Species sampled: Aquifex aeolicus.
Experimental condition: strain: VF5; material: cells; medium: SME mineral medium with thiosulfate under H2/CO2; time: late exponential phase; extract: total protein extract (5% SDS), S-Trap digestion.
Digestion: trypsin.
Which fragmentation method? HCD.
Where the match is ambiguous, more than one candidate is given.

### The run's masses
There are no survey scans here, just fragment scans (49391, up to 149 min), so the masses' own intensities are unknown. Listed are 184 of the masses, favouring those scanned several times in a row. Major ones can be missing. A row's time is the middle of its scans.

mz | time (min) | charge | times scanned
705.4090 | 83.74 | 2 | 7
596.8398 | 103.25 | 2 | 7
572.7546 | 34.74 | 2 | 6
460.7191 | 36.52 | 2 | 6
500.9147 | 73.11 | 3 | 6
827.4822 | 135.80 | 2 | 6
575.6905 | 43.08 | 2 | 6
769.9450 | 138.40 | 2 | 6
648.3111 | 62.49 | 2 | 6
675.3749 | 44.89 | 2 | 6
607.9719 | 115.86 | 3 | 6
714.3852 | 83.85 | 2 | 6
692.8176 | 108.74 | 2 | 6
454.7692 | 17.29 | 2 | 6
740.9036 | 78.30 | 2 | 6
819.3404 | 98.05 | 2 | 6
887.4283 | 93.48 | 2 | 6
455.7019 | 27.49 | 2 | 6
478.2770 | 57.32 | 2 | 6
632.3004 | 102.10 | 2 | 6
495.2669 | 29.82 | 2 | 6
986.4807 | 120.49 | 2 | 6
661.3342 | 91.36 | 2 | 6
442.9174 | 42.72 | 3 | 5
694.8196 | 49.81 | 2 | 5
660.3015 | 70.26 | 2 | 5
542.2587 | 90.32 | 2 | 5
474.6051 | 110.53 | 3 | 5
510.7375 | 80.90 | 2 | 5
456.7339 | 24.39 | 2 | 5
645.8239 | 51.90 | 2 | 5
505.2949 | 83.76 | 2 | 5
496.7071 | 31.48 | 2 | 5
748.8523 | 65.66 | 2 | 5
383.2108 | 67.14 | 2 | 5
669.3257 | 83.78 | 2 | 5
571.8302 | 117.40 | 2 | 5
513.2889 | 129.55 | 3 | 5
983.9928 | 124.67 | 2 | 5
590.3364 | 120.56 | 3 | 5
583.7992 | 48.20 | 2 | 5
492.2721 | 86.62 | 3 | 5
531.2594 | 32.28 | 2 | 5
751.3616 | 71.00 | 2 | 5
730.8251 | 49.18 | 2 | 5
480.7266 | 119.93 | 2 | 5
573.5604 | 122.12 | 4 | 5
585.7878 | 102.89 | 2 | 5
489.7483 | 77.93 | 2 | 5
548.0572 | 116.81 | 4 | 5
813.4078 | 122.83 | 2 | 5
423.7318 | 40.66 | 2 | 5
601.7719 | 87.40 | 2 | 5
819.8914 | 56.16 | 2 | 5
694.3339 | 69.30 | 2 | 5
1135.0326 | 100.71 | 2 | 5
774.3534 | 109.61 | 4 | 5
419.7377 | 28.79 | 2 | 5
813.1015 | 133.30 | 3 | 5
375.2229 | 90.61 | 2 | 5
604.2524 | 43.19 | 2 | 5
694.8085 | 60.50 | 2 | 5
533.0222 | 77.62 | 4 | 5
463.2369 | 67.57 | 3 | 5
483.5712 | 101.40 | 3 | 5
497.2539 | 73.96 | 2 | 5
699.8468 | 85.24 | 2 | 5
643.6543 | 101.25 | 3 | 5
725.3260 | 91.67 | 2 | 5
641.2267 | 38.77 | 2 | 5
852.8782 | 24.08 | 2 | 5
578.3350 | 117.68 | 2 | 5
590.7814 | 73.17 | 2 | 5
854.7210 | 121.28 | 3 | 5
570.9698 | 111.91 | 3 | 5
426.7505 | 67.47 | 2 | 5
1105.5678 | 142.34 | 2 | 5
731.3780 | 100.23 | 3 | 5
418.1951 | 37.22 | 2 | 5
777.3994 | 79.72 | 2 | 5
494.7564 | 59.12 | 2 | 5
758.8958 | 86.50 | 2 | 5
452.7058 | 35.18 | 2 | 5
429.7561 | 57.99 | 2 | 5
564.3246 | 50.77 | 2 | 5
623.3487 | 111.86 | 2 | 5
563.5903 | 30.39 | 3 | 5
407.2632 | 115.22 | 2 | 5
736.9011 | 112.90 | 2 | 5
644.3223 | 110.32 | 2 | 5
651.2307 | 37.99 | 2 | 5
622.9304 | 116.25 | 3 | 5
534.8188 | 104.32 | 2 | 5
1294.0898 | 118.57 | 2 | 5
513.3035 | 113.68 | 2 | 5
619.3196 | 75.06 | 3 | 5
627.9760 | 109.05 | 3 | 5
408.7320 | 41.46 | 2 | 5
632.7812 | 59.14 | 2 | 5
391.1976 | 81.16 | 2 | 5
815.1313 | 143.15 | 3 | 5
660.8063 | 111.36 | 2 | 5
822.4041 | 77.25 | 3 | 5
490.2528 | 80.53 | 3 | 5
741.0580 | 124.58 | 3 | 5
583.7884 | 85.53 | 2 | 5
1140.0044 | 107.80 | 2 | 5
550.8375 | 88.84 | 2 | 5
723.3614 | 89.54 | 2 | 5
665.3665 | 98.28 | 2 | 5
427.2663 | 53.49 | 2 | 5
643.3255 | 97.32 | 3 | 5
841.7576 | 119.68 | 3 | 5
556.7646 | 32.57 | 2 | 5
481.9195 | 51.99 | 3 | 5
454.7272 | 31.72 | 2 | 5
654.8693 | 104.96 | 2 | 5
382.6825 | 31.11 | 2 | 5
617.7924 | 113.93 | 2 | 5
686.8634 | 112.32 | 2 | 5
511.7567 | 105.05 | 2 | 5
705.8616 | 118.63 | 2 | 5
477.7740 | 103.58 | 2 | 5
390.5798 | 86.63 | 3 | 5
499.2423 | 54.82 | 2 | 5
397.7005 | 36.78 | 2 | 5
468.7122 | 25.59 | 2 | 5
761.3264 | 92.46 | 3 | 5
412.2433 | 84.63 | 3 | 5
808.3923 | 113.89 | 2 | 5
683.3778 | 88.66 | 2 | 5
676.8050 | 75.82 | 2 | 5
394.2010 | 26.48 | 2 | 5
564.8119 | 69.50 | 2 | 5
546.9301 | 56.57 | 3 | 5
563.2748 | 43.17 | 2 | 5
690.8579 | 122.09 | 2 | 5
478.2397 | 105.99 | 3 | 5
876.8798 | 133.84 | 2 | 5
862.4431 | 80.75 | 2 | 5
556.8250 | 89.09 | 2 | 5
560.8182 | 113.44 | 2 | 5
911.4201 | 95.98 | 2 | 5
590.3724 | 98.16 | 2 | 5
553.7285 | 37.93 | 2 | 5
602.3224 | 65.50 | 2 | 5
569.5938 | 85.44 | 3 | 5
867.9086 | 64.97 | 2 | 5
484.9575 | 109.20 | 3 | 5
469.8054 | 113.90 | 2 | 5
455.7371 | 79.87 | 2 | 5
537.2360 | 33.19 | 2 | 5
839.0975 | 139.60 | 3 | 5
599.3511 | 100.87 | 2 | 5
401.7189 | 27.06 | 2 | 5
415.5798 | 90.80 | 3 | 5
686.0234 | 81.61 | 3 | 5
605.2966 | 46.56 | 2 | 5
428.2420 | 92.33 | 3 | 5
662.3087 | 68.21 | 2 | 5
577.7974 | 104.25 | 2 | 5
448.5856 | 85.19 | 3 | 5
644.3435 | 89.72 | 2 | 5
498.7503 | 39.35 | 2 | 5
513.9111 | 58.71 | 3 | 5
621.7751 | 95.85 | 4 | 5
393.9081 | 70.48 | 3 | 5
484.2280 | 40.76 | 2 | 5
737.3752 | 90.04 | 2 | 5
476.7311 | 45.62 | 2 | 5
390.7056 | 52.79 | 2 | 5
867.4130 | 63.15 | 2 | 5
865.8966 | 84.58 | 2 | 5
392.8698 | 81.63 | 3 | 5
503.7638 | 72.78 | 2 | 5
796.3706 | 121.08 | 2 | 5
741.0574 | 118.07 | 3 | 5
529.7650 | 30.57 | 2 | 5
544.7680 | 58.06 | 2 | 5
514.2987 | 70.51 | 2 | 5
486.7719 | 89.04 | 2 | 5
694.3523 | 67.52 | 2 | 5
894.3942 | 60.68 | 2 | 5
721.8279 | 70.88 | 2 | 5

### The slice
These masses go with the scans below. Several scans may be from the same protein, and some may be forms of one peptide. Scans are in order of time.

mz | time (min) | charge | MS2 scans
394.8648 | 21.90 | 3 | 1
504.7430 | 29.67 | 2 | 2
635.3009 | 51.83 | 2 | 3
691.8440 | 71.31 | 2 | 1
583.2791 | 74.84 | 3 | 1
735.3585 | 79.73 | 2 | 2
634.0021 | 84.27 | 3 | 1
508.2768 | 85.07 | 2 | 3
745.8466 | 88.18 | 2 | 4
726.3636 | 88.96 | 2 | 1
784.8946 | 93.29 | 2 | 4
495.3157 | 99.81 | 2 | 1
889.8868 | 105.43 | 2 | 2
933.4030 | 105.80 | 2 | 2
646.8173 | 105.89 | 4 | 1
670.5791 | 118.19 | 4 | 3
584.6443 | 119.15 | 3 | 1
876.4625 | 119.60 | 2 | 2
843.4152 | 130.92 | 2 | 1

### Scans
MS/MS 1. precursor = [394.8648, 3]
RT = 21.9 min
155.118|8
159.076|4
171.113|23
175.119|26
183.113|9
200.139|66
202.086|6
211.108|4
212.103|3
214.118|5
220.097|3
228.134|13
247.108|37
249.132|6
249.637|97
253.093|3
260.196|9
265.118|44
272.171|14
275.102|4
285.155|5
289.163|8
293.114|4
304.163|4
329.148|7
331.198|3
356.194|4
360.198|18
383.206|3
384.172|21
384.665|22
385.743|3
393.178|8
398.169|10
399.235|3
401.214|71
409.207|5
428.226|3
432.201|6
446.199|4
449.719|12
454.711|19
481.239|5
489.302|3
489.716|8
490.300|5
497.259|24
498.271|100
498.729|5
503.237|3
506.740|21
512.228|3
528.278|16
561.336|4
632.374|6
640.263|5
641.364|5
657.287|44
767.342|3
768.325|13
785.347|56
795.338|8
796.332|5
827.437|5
Possible identities:
* AVNIQC(cam)HANR 0.99
Protein: Fumarate hydratase (Fumarase) (fumB, O67654)
Marked peaks:
- 175.119: y1
- 289.163: y2
- 360.198: y3
- 497.259: y4
- 249.132: y4²⁺
- 657.287: y5
- 329.148: y5²⁺
- 785.347: y6
- 393.178: y6²⁺
- 449.719: y7²⁺
- 506.740: y8²⁺
- 171.113: b2
- 285.155: b3
- 640.263: y5-NH3
- 768.325: y6-NH3
- 384.665: y6-NH3²⁺
- 356.194: int NIQ

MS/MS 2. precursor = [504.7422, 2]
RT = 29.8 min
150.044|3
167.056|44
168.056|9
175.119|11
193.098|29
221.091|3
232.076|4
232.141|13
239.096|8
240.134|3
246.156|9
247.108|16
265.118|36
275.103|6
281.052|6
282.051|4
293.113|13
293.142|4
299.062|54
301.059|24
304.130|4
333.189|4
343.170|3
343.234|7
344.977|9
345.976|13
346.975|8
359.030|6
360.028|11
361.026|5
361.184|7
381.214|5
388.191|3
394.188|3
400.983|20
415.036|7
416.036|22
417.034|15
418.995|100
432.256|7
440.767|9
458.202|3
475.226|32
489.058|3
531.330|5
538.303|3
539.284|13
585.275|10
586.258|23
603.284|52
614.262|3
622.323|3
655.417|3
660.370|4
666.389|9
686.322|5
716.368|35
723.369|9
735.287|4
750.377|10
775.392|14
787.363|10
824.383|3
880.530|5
Possible identities:
* EYIQNEGR 0.99
Protein: Uncharacterized protein (aq_374, O66697)
Marked peaks:
- 175.119: y1
- 232.141: y2
- 361.184: y3
- 475.226: y4
- 603.284: y5
- 716.368: y6
- 293.113: b2
- 343.170: y3-H2O
- 458.202: y4-NH3
- 585.275: y5-H2O
- 586.258: y5-NH3
- 293.142: y5-H2O²⁺
- 275.103: b2-H2O
- 388.191: b3-H2O
- 265.118: a2
Likely interfering peptide: GYTM(ox)GTYAK (2+), giving b2 221.091, y3 381.214, y5 539.284, y6 686.322, y7 787.363

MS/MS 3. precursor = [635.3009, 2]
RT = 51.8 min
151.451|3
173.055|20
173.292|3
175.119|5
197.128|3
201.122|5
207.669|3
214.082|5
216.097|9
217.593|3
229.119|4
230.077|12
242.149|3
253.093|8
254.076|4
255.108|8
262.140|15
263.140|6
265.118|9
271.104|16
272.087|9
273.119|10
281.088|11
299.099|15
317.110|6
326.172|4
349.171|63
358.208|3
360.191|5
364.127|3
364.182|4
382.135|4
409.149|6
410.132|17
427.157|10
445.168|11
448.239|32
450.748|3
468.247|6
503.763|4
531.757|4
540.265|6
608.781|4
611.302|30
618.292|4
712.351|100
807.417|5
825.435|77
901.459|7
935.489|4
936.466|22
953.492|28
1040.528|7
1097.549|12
Possible identities:
* GDGSQITYVSDK 0.99
Protein: Uncharacterized protein (aq_374, O66697)
Marked peaks:
- 262.140: y2
- 349.171: y3
- 448.239: y4
- 611.302: y5
- 712.351: y6
- 825.435: y7
- 953.492: y8
- 1040.528: y9
- 1097.549: y10
- 173.055: b2
- 230.077: b3
- 317.110: b4
- 445.168: b5
- 807.417: y7-H2O
- 935.489: y8-H2O
- 936.466: y8-NH3
- 468.247: y8-H2O²⁺
- 299.099: b4-H2O
- 427.157: b5-H2O
- 216.097: int SQ
- 242.149: int QI
- 255.108: int GSQ-H2O
- 263.140: int YV
- 265.118: int TY
- 273.119: int GSQ

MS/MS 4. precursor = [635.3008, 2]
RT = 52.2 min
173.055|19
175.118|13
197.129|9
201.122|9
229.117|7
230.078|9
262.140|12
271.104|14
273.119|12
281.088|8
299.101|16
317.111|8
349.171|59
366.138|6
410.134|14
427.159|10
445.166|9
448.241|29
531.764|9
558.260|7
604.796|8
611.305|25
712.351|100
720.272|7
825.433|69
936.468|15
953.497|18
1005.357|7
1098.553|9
The same precursor as scan 3 and at about the same time. The peaks in common include scan 3's b5, y2, y3, y4, y5, y6, y7 and y8.
Possible identities:
* GDGSQITYVSDK 0.99
Protein: Uncharacterized protein (aq_374, O66697)
Marked peaks:
- 262.140: y2
- 349.171: y3
- 448.241: y4
- 611.305: y5
- 712.351: y6
- 825.433: y7
- 953.497: y8
- 173.055: b2
- 230.078: b3
- 317.111: b4
- 445.166: b5
- 558.260: b6
- 936.468: y8-NH3
- 299.101: b4-H2O
- 427.159: b5-H2O
- 273.119: int GSQ

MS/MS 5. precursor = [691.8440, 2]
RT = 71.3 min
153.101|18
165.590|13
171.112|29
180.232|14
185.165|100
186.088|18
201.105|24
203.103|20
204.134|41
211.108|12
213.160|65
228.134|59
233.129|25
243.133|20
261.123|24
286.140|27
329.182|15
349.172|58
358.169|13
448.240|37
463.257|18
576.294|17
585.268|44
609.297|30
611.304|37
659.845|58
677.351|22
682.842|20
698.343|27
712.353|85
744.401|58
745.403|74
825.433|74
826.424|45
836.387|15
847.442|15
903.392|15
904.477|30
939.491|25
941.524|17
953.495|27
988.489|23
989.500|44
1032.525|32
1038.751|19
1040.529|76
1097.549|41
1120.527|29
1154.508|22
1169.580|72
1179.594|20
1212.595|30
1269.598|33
Compared with scan 3, this peptide measures about 113.09 Da heavier. Shared peaks include that scan's y3, y4, y5, y6, y7, y8, y9 and y10. Moved by the same mass: scan 3's b2 to 286.140 (b3 here).
Possible identities:
* LGDGSQITYVSDK 0.99
Protein: Uncharacterized protein (aq_374, O66697)
Marked peaks:
- 349.172: y3
- 448.240: y4
- 611.304: y5
- 712.353: y6
- 825.433: y7
- 953.495: y8
- 1040.529: y9
- 1097.549: y10
- 1269.598: y12
- 171.112: b2
- 286.140: b3
- 153.101: b2-H2O
- 682.842: precursor-H2O²⁺
- 329.182: int SQI

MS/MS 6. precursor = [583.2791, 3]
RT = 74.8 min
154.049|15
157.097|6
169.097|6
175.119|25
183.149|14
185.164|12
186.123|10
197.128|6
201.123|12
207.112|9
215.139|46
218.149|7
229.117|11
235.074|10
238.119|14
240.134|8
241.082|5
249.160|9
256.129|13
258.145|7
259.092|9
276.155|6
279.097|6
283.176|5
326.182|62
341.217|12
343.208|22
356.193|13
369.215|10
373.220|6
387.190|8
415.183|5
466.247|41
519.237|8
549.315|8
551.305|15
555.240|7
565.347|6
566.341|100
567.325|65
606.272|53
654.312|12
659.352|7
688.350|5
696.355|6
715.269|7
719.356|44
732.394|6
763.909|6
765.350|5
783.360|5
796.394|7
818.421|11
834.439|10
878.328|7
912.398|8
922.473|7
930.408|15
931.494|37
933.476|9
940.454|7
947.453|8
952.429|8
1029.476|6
Possible identities:
* EKEEGVEEVLSNEEK 0.99
Protein: Uncharacterized protein (aq_374, O66697)
Marked peaks:
- 276.155: y2
- 519.237: y4
- 606.272: y5
- 719.356: y6
- 818.421: y7
- 947.453: y8
- 258.145: b2
- 387.190: b3
- 930.408: b8
- 1029.476: b9
- 240.134: b2-H2O
- 555.240: b5-H2O
- 654.312: b6-H2O
- 783.360: b7-H2O
- 912.398: b8-H2O
- 415.183: int EEGV

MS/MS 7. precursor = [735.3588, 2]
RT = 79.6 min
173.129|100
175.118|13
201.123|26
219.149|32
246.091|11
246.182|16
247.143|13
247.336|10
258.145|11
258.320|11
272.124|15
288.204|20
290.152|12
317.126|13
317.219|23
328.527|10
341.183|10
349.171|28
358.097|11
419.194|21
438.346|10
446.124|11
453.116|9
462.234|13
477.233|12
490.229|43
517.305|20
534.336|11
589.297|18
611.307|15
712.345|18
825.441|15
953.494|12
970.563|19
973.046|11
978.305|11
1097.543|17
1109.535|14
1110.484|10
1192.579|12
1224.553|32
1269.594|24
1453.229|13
Against scan 5, the neutral mass is about 87.03 Da heavier. The peaks in common include scan 5's y3, y5, y6, y7, y8, y10 and y12. Moved by the same mass: that scan's b2 to 258.145 (b3 here).
Possible identities:
* SLGDGSQITYVSDK 0.99
Protein: Uncharacterized protein (aq_374, O66697)
Marked peaks:
- 349.171: y3
- 611.307: y5
- 712.345: y6
- 825.441: y7
- 953.494: y8
- 1097.543: y10
- 1269.594: y12
- 201.123: b2
- 258.145: b3
- 173.129: a2

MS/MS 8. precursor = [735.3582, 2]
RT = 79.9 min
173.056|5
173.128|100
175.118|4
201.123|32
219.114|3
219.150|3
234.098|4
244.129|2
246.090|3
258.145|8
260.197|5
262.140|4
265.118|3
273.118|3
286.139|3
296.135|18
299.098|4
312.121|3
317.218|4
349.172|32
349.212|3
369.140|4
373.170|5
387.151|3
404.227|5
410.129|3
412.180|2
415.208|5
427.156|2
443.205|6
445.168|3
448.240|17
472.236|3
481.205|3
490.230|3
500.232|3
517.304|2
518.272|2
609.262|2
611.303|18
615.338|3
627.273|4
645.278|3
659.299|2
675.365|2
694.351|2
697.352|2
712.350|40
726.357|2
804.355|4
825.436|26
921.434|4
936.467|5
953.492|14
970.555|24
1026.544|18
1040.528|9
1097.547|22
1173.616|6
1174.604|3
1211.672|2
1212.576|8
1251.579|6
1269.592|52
Same precursor as scan 7 and at about the same time. Shared peaks include that scan's b3, y3, y5, y6, y7, y8, y10 and y12.
Possible identities:
* SLGDGSQITYVSDK 0.99
Protein: Uncharacterized protein (aq_374, O66697)
Marked peaks:
- 262.140: y2
- 349.172: y3
- 448.240: y4
- 611.303: y5
- 712.350: y6
- 825.436: y7
- 953.492: y8
- 1040.528: y9
- 1097.547: y10
- 1212.576: y11
- 1269.592: y12
- 201.123: b2
- 258.145: b3
- 373.170: b4
- 645.278: b7
- 244.129: y2-H2O
- 936.467: y8-NH3
- 1251.579: y12-H2O
- 412.180: b5-H2O
- 627.273: b7-H2O
- 173.128: a2
- 726.357: precursor-H2O²⁺
- 173.056: int GD
- 265.118: int TY
- 273.118: int GSQ
- 286.139: int LGD

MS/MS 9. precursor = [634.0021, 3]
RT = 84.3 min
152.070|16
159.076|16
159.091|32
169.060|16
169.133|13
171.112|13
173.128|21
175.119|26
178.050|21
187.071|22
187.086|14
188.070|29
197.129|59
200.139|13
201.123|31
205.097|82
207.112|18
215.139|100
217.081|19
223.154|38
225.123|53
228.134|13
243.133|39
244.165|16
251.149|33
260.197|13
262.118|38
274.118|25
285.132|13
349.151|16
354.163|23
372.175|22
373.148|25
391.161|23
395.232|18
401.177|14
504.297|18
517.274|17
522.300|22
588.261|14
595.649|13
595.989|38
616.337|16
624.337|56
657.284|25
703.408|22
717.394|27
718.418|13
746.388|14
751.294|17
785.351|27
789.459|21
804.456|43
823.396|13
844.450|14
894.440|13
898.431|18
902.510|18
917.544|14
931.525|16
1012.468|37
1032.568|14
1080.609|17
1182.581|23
Relative to scan 1, the neutral mass is about 717.41 Da heavier. The peaks in common include scan 1's y1, y5 and y6.
Possible identities:
* HIASLPVAVNIQC(cam)HANR 0.99
Protein: Fumarate hydratase (Fumarase) (fumB, O67654)
Marked peaks:
- 175.119: y1
- 657.284: y5
- 785.351: y6
- 898.431: y7
- 1012.468: y8
- 1182.581: y10
- 746.388: y13²⁺
- 251.149: b2
- 522.300: b5
- 718.418: b7
- 789.459: b8
- 395.232: b8²⁺
- 504.297: b5-H2O
- 223.154: a2

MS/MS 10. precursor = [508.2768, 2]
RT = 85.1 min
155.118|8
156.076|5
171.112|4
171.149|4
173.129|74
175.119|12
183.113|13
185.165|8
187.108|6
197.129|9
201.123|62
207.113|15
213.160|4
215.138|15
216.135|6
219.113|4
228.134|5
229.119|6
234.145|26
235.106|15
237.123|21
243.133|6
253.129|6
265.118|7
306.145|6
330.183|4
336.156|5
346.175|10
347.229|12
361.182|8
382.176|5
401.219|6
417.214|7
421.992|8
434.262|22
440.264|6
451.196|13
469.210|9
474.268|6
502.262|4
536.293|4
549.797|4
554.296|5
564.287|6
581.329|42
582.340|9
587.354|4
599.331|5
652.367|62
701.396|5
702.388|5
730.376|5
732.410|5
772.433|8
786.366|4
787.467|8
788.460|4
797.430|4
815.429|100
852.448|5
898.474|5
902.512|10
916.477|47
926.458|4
Possible identities:
* VTYAFSISK 0.99
Protein: Uncharacterized protein (aq_374, O66697)
Marked peaks:
- 234.145: y2
- 347.229: y3
- 434.262: y4
- 581.329: y5
- 652.367: y6
- 815.429: y7
- 916.477: y8
- 201.123: b2
- 216.135: y2-H2O
- 898.474: y8-H2O
- 183.113: b2-H2O
- 346.175: b3-H2O
- 417.214: b4-H2O
- 564.287: b5-H2O
- 173.129: a2
- 207.113: int YA-CO
- 219.113: int AF
- 235.106: int YA
- 237.123: int TY-CO
- 265.118: int TY
- 306.145: int AFS
- 336.156: int TYA
- 382.176: int YAF
- 469.210: int YAFS

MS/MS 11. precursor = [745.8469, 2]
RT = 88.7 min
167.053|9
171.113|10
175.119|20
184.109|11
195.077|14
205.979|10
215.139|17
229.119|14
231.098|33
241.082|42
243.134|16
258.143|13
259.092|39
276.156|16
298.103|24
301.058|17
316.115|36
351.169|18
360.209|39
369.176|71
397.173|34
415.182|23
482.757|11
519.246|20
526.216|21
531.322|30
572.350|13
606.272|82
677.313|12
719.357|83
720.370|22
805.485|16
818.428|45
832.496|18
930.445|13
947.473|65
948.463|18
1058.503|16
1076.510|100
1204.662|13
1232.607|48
Compared with scan 6, the neutral mass is about 257.14 Da lighter. Shared peaks include that scan's y2, y4, y5, y6, y7 and y8.
Possible identities:
* EEGVEEVLSNEEK 0.99
Protein: Uncharacterized protein (aq_374, O66697)
Marked peaks:
- 276.156: y2
- 519.246: y4
- 606.272: y5
- 719.357: y6
- 818.428: y7
- 947.473: y8
- 1076.510: y9
- 1232.607: y11
- 259.092: b2
- 316.115: b3
- 415.182: b4
- 258.143: y2-H2O
- 930.445: y8-NH3
- 1058.503: y9-H2O
- 241.082: b2-H2O
- 298.103: b3-H2O
- 397.173: b4-H2O
- 526.216: b5-H2O
- 231.098: a2
- 229.119: int VE

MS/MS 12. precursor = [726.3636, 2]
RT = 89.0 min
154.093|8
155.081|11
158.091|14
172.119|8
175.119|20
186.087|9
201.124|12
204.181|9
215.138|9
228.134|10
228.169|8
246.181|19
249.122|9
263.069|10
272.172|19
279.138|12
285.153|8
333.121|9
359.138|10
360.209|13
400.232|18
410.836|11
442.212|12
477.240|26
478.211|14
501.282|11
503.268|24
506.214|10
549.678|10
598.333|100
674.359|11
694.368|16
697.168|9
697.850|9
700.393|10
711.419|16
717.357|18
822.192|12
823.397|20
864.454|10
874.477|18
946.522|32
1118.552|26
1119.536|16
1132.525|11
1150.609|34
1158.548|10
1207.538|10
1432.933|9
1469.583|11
Possible identities:
* GPM(ox)GFGGTVTAVDVK 0.90
Protein: Fumarate hydratase (Fumarase) (fumB, O67654)
Marked peaks:
- 246.181: y2
- 946.522: y10
- 1150.609: y12
- 697.850: y14²⁺
- 155.081: b2
- 359.138: b4
- 228.169: y2-H2O
- 442.212: b5-CH4SO
- 694.368: precursor-CH4SO²⁺
- 717.357: precursor-H2O²⁺

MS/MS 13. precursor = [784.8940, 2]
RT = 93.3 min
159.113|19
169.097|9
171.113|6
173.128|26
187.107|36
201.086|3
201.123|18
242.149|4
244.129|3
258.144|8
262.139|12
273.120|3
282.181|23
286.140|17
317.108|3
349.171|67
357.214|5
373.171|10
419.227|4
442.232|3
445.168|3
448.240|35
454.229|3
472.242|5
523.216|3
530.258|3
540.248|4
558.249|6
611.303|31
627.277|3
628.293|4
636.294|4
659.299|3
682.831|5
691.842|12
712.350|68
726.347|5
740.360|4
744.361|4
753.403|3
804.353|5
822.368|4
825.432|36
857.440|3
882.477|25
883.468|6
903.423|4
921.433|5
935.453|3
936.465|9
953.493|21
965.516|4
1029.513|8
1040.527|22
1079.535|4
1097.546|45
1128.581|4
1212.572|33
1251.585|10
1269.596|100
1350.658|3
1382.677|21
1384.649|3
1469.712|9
Against scan 7, this peptide measures about 99.07 Da heavier. Recurring here: scan 7's y3, y5, y6, y7, y8, y10 and y12. Shifted by that mass: scan 7's b3 to 357.214 (b4 here).
Possible identities:
* VSLGDGSQITYVSDK 0.99
Protein: Uncharacterized protein (aq_374, O66697)
Marked peaks:
- 262.139: y2
- 349.171: y3
- 448.240: y4
- 611.303: y5
- 712.350: y6
- 825.432: y7
- 953.493: y8
- 1040.527: y9
- 1097.546: y10
- 1212.572: y11
- 1269.596: y12
- 1382.677: y13
- 691.842: y13²⁺
- 1469.712: y14
- 187.107: b2
- 357.214: b4
- 472.242: b5
- 857.440: b9
- 244.129: y2-H2O
- 936.465: y8-NH3
- 1079.535: y10-H2O
- 1251.585: y12-H2O
- 682.831: y13-H2O²⁺
- 169.097: b2-H2O
- 282.181: b3-H2O
- 454.229: b5-H2O
- 726.347: b8-H2O
- 159.113: a2
- 171.113: int LG
- 173.128: int SL-CO
- 201.123: int SL
- 242.149: int QI
- 258.144: int SLG
- 273.120: int GSQ
- 286.140: int LGD
- 317.108: int GDGS
- 373.171: int SLGD

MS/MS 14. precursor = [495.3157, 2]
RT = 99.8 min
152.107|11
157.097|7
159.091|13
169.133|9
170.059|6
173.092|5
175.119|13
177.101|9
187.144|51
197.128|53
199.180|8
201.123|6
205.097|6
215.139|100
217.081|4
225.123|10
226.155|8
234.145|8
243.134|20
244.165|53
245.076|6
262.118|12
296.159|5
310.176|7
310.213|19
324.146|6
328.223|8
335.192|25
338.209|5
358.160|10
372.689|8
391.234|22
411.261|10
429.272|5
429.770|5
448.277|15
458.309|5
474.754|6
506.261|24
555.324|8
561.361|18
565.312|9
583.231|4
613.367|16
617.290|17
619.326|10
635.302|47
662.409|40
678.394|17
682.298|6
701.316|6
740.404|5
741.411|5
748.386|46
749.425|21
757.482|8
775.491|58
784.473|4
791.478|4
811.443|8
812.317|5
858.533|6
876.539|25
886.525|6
Possible identities:
* LTLTIITSK 0.99
Protein: Uncharacterized protein (aq_374, O66697)
Marked peaks:
- 234.145: y2
- 335.192: y3
- 448.277: y4
- 561.361: y5
- 662.409: y6
- 775.491: y7
- 876.539: y8
- 215.139: b2
- 328.223: b3
- 429.272: b4
- 757.482: y7-H2O
- 858.533: y8-H2O
- 429.770: y8-H2O²⁺
- 197.128: b2-H2O
- 310.213: b3-H2O
- 411.261: b4-H2O
- 187.144: a2

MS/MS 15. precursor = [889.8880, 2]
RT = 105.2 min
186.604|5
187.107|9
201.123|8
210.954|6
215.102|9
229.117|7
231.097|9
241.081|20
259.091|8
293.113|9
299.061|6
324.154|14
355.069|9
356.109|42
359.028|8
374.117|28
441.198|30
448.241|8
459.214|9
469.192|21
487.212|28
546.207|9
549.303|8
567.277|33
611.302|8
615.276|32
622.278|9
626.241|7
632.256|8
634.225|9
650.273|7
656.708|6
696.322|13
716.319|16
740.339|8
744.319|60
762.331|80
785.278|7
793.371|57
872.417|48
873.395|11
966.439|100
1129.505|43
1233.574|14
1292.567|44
Possible identities:
* EEDIYYPEEYDSVK 0.99
Protein: Uncharacterized protein (aq_374, O66697)
Marked peaks:
- 448.241: y4
- 611.302: y5
- 740.339: y6
- 966.439: y8
- 1129.505: y9
- 1292.567: y10
- 259.091: b2
- 374.117: b3
- 487.212: b4
- 650.273: b5
- 241.081: b2-H2O
- 356.109: b3-H2O
- 469.192: b4-H2O
- 632.256: b5-H2O
- 231.097: a2
- 187.107: int SV
- 201.123: int DI-CO
- 229.117: int DI
- 293.113: int EY

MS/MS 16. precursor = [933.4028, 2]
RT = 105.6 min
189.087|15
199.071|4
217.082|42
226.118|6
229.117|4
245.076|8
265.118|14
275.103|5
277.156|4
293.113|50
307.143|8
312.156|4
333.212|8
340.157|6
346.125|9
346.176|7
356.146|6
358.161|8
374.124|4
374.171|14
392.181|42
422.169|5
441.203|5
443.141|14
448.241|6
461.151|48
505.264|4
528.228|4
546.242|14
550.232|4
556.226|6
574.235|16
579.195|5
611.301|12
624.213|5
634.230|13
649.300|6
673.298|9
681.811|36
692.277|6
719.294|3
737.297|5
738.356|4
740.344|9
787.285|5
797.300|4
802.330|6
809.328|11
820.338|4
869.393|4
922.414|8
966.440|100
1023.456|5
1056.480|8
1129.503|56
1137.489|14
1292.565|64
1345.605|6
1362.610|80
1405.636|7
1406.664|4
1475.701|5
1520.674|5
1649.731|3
Relative to scan 15, the neutral mass is about 87.03 Da heavier. The peaks in common include that scan's y4, y5, y6, y8, y9 and y10. Shifted by that mass: scan 15's b2 to 346.125 (b3 here), b3 to 461.151 (b4 here), b4 to 574.235 (b5 here), b5 to 737.297 (b6 here).
Possible identities:
* SEEDIYYPEEYDSVK 0.99
Protein: Uncharacterized protein (aq_374, O66697)
Marked peaks:
- 333.212: y3
- 448.241: y4
- 611.301: y5
- 740.344: y6
- 869.393: y7
- 966.440: y8
- 1129.503: y9
- 1292.565: y10
- 1520.674: y12
- 1649.731: y13
- 217.082: b2
- 346.125: b3
- 461.151: b4
- 574.235: b5
- 737.297: b6
- 199.071: b2-H2O
- 443.141: b4-H2O
- 556.226: b5-H2O
- 719.294: b6-H2O
- 189.087: a2
- 546.242: a5
- 229.117: int DI
- 245.076: int ED
- 265.118: int EY-CO
- 275.103: int EY-H2O
- 277.156: int IY
- 293.113: int EY
- 356.146: int PEE
- 358.161: int EDI
- 392.181: int DIY
- 634.230: int PEEYD

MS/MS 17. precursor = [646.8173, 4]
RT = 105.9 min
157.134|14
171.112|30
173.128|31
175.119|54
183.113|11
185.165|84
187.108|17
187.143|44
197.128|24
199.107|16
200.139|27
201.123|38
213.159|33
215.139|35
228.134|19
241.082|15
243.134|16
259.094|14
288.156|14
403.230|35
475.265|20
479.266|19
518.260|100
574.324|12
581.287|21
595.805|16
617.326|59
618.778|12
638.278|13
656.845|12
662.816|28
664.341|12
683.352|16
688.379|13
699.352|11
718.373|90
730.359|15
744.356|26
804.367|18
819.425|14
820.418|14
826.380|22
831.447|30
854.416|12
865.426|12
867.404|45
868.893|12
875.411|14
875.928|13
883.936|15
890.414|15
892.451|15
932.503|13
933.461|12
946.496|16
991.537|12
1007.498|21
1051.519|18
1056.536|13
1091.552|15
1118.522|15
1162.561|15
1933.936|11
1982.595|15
Possible identities:
* IVQTEQHTSHYYYTLTVDLDR picked at isotope +2 0.98
Protein: Uncharacterized protein (aq_374, O66697)
Marked peaks:
- 175.119: y1
- 403.230: y3
- 518.260: y4
- 617.326: y5
- 718.373: y6
- 831.447: y7
- 932.503: y8
- 213.159: b2
- 581.287: b10²⁺
- 662.816: b11²⁺
- 744.356: b12²⁺
- 867.404: b14-H2O²⁺
- 185.165: a2
- 173.128: int TV-CO
- 183.113: int TV-H2O
- 187.143: int TL-CO
- 197.128: int TL-H2O
- 200.139: int VQ-CO
- 201.123: int TV
- 215.139: int TL
- 228.134: int VQ

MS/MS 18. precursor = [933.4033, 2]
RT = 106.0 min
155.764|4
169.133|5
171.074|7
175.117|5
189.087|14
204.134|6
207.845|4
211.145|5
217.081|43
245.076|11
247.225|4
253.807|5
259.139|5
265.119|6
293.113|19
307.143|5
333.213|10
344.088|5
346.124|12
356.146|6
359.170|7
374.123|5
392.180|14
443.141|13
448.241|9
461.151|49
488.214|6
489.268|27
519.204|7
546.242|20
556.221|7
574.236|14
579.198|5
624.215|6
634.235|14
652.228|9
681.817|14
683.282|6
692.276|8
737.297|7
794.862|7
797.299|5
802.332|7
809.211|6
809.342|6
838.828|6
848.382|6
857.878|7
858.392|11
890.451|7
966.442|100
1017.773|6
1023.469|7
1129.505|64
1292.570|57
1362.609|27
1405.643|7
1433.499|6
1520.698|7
Same precursor as scan 16 and at about the same time. Recurring here: scan 16's b4, b5, b6, y3, y4, y8, y9 and y10.
Possible identities:
* SEEDIYYPEEYDSVK 0.99
Protein: Uncharacterized protein (aq_374, O66697)
Marked peaks:
- 333.213: y3
- 448.241: y4
- 966.442: y8
- 1129.505: y9
- 1292.570: y10
- 1405.643: y11
- 217.081: b2
- 346.124: b3
- 461.151: b4
- 574.236: b5
- 737.297: b6
- 443.141: b4-H2O
- 556.221: b5-H2O
- 189.087: a2
- 546.242: a5
- 245.076: int ED
- 265.119: int EY-CO
- 293.113: int EY
- 356.146: int PEE
- 374.123: int EED
- 392.180: int DIY
- 634.235: int PEEYD

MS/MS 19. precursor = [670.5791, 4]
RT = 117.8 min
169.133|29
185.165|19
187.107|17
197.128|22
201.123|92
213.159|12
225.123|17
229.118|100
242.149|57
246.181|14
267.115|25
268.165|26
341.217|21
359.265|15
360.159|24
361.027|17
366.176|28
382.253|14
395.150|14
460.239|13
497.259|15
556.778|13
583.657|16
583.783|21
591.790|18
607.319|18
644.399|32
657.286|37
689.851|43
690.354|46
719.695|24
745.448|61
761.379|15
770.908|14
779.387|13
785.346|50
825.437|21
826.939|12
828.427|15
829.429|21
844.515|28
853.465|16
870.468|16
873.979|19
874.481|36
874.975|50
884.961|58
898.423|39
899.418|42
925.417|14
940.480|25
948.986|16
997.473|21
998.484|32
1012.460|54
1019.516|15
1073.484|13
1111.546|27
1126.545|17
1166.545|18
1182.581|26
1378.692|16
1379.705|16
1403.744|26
Compared with scan 9, the neutral mass is about 779.30 Da heavier. Recurring here: scan 9's y5, y6, y7, y8 and y10.
Possible identities:
* VEMYPC(cam)HIASLPVAVNIQC(cam)HANR 0.99
Protein: Fumarate hydratase (Fumarase) (fumB, O67654)
Marked peaks:
- 497.259: y4
- 657.286: y5
- 785.346: y6
- 898.423: y7
- 1012.460: y8
- 1111.546: y9
- 1182.581: y10
- 591.790: y10²⁺
- 1378.692: y12
- 689.851: y12²⁺
- 460.239: y12³⁺
- 825.437: y15²⁺
- 719.695: y19³⁺
- 229.118: b2
- 360.159: b3
- 201.123: a2
- 268.165: int PVA
- 395.150: int PC(cam)H
- 690.354: y12²⁺+i
- 899.418: y7+i
- 1379.705: y12+i
Likely interfering peptide: IQVEHPVSEM(ox)VTGIDIVK (3+), giving b2 242.149, y2 246.181, b3 341.217, y3 359.265, b5 607.319, y6 644.399, y7 745.448, y8 844.515, b9 1019.516, b10 1166.545, y13 1403.744

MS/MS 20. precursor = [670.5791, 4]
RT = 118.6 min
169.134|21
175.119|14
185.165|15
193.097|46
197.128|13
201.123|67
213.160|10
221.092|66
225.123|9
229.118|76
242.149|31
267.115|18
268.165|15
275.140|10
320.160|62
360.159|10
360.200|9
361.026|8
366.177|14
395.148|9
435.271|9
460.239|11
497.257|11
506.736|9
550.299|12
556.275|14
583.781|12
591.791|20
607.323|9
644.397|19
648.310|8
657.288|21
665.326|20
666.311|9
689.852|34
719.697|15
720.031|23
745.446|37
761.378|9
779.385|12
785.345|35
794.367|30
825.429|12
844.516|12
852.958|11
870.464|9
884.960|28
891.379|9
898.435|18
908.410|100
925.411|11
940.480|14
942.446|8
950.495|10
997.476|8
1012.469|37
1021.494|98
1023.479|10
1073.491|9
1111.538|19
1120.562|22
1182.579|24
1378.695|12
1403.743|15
The same precursor as scan 19. Recurring here: scan 19's y9, y10, y10²⁺, y12, y12²⁺, y12³⁺, y15²⁺ and y19³⁺.
Possible identities:
* VEMYPC(cam)HIASLPVAVNIQC(cam)HANR 0.99
Protein: Fumarate hydratase (Fumarase) (fumB, O67654)
Marked peaks:
- 175.119: y1
- 360.200: y3
- 497.257: y4
- 657.288: y5
- 785.345: y6
- 898.435: y7
- 1012.469: y8
- 506.736: y8²⁺
- 1111.538: y9
- 556.275: y9²⁺
- 1182.579: y10
- 591.791: y10²⁺
- 1378.695: y12
- 689.852: y12²⁺
- 460.239: y12³⁺
- 825.429: y15²⁺
- 950.495: y17²⁺
- 719.697: y19³⁺
- 229.118: b2
- 360.159: b3
- 201.123: a2
- 169.134: int PV-CO
- 197.128: int PV
- 242.149: int IQ
- 268.165: int PVA
- 395.148: int PC(cam)H
- 720.031: y19³⁺+i

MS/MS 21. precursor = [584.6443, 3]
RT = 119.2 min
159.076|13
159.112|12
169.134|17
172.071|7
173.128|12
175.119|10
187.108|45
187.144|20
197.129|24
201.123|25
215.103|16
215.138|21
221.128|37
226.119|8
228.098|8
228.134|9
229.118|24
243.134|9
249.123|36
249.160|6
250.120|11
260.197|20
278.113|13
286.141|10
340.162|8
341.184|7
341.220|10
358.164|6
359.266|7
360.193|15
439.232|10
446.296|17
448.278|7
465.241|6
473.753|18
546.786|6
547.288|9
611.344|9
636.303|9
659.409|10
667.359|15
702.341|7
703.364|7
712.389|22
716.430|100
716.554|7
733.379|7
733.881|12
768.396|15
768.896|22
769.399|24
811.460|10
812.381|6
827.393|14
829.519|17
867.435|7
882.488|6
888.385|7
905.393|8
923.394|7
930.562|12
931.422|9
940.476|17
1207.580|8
Possible identities:
* ASSLNYGETIGNVSVLK 0.99
Protein: Uncharacterized protein (aq_374, O66697)
Marked peaks:
- 260.197: y2
- 359.266: y3
- 446.296: y4
- 659.409: y6
- 716.430: y7
- 829.519: y8
- 930.562: y9
- 159.076: b2
- 636.303: b6
- 215.138: y4-NH3²⁺
- 228.098: b3-H2O
- 341.184: b4-H2O
- 905.393: b9-H2O
Likely interfering peptide: INYNYEAAVTYTSLK (3+), giving b2 228.134, y4 448.278, y5 611.344, y6 712.389, y7 811.460, y8 882.488

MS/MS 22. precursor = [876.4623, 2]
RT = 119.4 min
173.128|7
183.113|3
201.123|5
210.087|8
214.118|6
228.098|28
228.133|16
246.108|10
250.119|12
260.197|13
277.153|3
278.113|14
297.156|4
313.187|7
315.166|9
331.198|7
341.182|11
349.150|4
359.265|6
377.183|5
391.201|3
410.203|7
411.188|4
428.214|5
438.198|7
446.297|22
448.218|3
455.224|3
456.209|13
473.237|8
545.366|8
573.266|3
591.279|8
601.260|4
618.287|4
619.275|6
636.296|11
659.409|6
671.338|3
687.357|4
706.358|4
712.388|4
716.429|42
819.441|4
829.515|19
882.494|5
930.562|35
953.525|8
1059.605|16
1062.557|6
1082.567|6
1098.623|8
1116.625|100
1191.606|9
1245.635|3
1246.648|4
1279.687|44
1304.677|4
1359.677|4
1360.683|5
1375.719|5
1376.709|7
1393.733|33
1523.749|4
Same neutral mass as scan 21, in a different charge state and at about the same time. The peaks in common include that scan's b6, y2, y3, y4, y6, y7, y8 and y9.
Possible identities:
* ASSLNYGETIGNVSVLK 0.99
Protein: Uncharacterized protein (aq_374, O66697)
Marked peaks:
- 260.197: y2
- 359.265: y3
- 446.297: y4
- 545.366: y5
- 659.409: y6
- 716.429: y7
- 829.515: y8
- 930.562: y9
- 1059.605: y10
- 1116.625: y11
- 1279.687: y12
- 1393.733: y13
- 246.108: b3
- 473.237: b5
- 636.296: b6
- 1098.623: y11-H2O
- 1375.719: y13-H2O
- 1376.709: y13-NH3
- 228.098: b3-H2O
- 341.182: b4-H2O
- 455.224: b5-H2O
- 456.209: b5-NH3
- 618.287: b6-H2O
- 619.275: b6-NH3
- 173.128: int SL-CO
- 183.113: int SL-H2O
- 201.123: int SL
- 214.118: int NV
- 250.119: int NY-CO
- 278.113: int NY
- 297.156: int SLN-H2O
- 315.166: int SLN
- 448.218: int LNYG
Likely interfering peptide: INYNYEAAVTYTSLK (2+), giving b2 228.133, y6 712.388, y8 882.494, y9 953.525, y10 1082.567, y11 1245.635, y12 1359.677

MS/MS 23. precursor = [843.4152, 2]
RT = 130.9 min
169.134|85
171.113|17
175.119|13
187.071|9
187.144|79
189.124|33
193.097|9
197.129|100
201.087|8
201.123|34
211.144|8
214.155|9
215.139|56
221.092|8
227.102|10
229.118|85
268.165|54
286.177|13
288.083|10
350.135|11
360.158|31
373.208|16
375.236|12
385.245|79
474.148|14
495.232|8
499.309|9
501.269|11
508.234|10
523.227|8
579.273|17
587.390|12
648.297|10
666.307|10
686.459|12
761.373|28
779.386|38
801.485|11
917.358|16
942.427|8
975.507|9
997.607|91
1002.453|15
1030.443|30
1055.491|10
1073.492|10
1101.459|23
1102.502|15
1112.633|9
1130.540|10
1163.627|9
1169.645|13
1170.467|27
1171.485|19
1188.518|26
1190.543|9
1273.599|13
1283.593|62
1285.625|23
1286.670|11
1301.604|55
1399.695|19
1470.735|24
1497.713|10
Possible identities:
* VEMYPC(cam)HIASLPVAV 0.90
Protein: Fumarate hydratase (Fumarase) (fumB, O67654)
Marked peaks:
- 189.124: y2
- 385.245: y4
- 1163.627: y11
- 229.118: b2
- 360.158: b3
- 523.227: b4
- 917.358: b7
- 1030.443: b8
- 1188.518: b10
- 1301.604: b11
- 1497.713: b13
- 171.113: y2-H2O
- 1283.593: b11-H2O
- 201.123: a2
- 1002.453: a8
- 1273.599: a11
- 268.165: int PVA
- 508.234: int PC(cam)HI
- 579.273: int PC(cam)HIA
- 666.307: int PC(cam)HIAS

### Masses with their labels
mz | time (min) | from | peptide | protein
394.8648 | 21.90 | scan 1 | AVNIQC(cam)HANR | fumB
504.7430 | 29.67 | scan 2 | EYIQNEGR | Uncharacterized protein (O66697)
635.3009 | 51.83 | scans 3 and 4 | GDGSQITYVSDK | Uncharacterized protein (O66697)
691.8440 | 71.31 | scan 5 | LGDGSQITYVSDK | Uncharacterized protein (O66697)
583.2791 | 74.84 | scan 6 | EKEEGVEEVLSNEEK | Uncharacterized protein (O66697)
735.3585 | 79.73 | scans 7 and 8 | SLGDGSQITYVSDK | Uncharacterized protein (O66697)
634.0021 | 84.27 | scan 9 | HIASLPVAVNIQC(cam)HANR | fumB
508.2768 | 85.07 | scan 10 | VTYAFSISK | Uncharacterized protein (O66697)
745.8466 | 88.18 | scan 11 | EEGVEEVLSNEEK | Uncharacterized protein (O66697)
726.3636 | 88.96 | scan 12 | GPM(ox)GFGGTVTAVDVK | fumB
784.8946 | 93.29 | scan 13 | VSLGDGSQITYVSDK | Uncharacterized protein (O66697)
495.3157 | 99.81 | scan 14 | LTLTIITSK | Uncharacterized protein (O66697)
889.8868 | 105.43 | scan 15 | EEDIYYPEEYDSVK | Uncharacterized protein (O66697)
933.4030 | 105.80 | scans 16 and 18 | SEEDIYYPEEYDSVK | Uncharacterized protein (O66697)
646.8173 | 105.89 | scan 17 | IVQTEQHTSHYYYTLTVDLDR picked at isotope +2 | Uncharacterized protein (O66697)
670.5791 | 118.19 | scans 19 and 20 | VEMYPC(cam)HIASLPVAVNIQC(cam)HANR | fumB
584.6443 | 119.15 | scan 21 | ASSLNYGETIGNVSVLK | Uncharacterized protein (O66697)
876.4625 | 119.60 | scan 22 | ASSLNYGETIGNVSVLK | Uncharacterized protein (O66697)
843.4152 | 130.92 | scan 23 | VEMYPC(cam)HIASLPVAV | fumB

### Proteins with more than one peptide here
- Scans 1, 9, 12, 19, 20 and 23: 5 peptides of Fumarate hydratase (Fumarase) (fumB, O67654). These scans cover residues 238-275 of its 281 residues.
- Scans 2, 3, 4, 5, 6, 7, 8, 10, 11, 13, 14, 15, 16, 17, 18, 21 and 22: 13 peptides of Uncharacterized protein (aq_374, O66697). These scans cover residues 5-30, 32-46, 71-78, 141-155, 162-170, 199-219 and 224-238 of its 357 residues.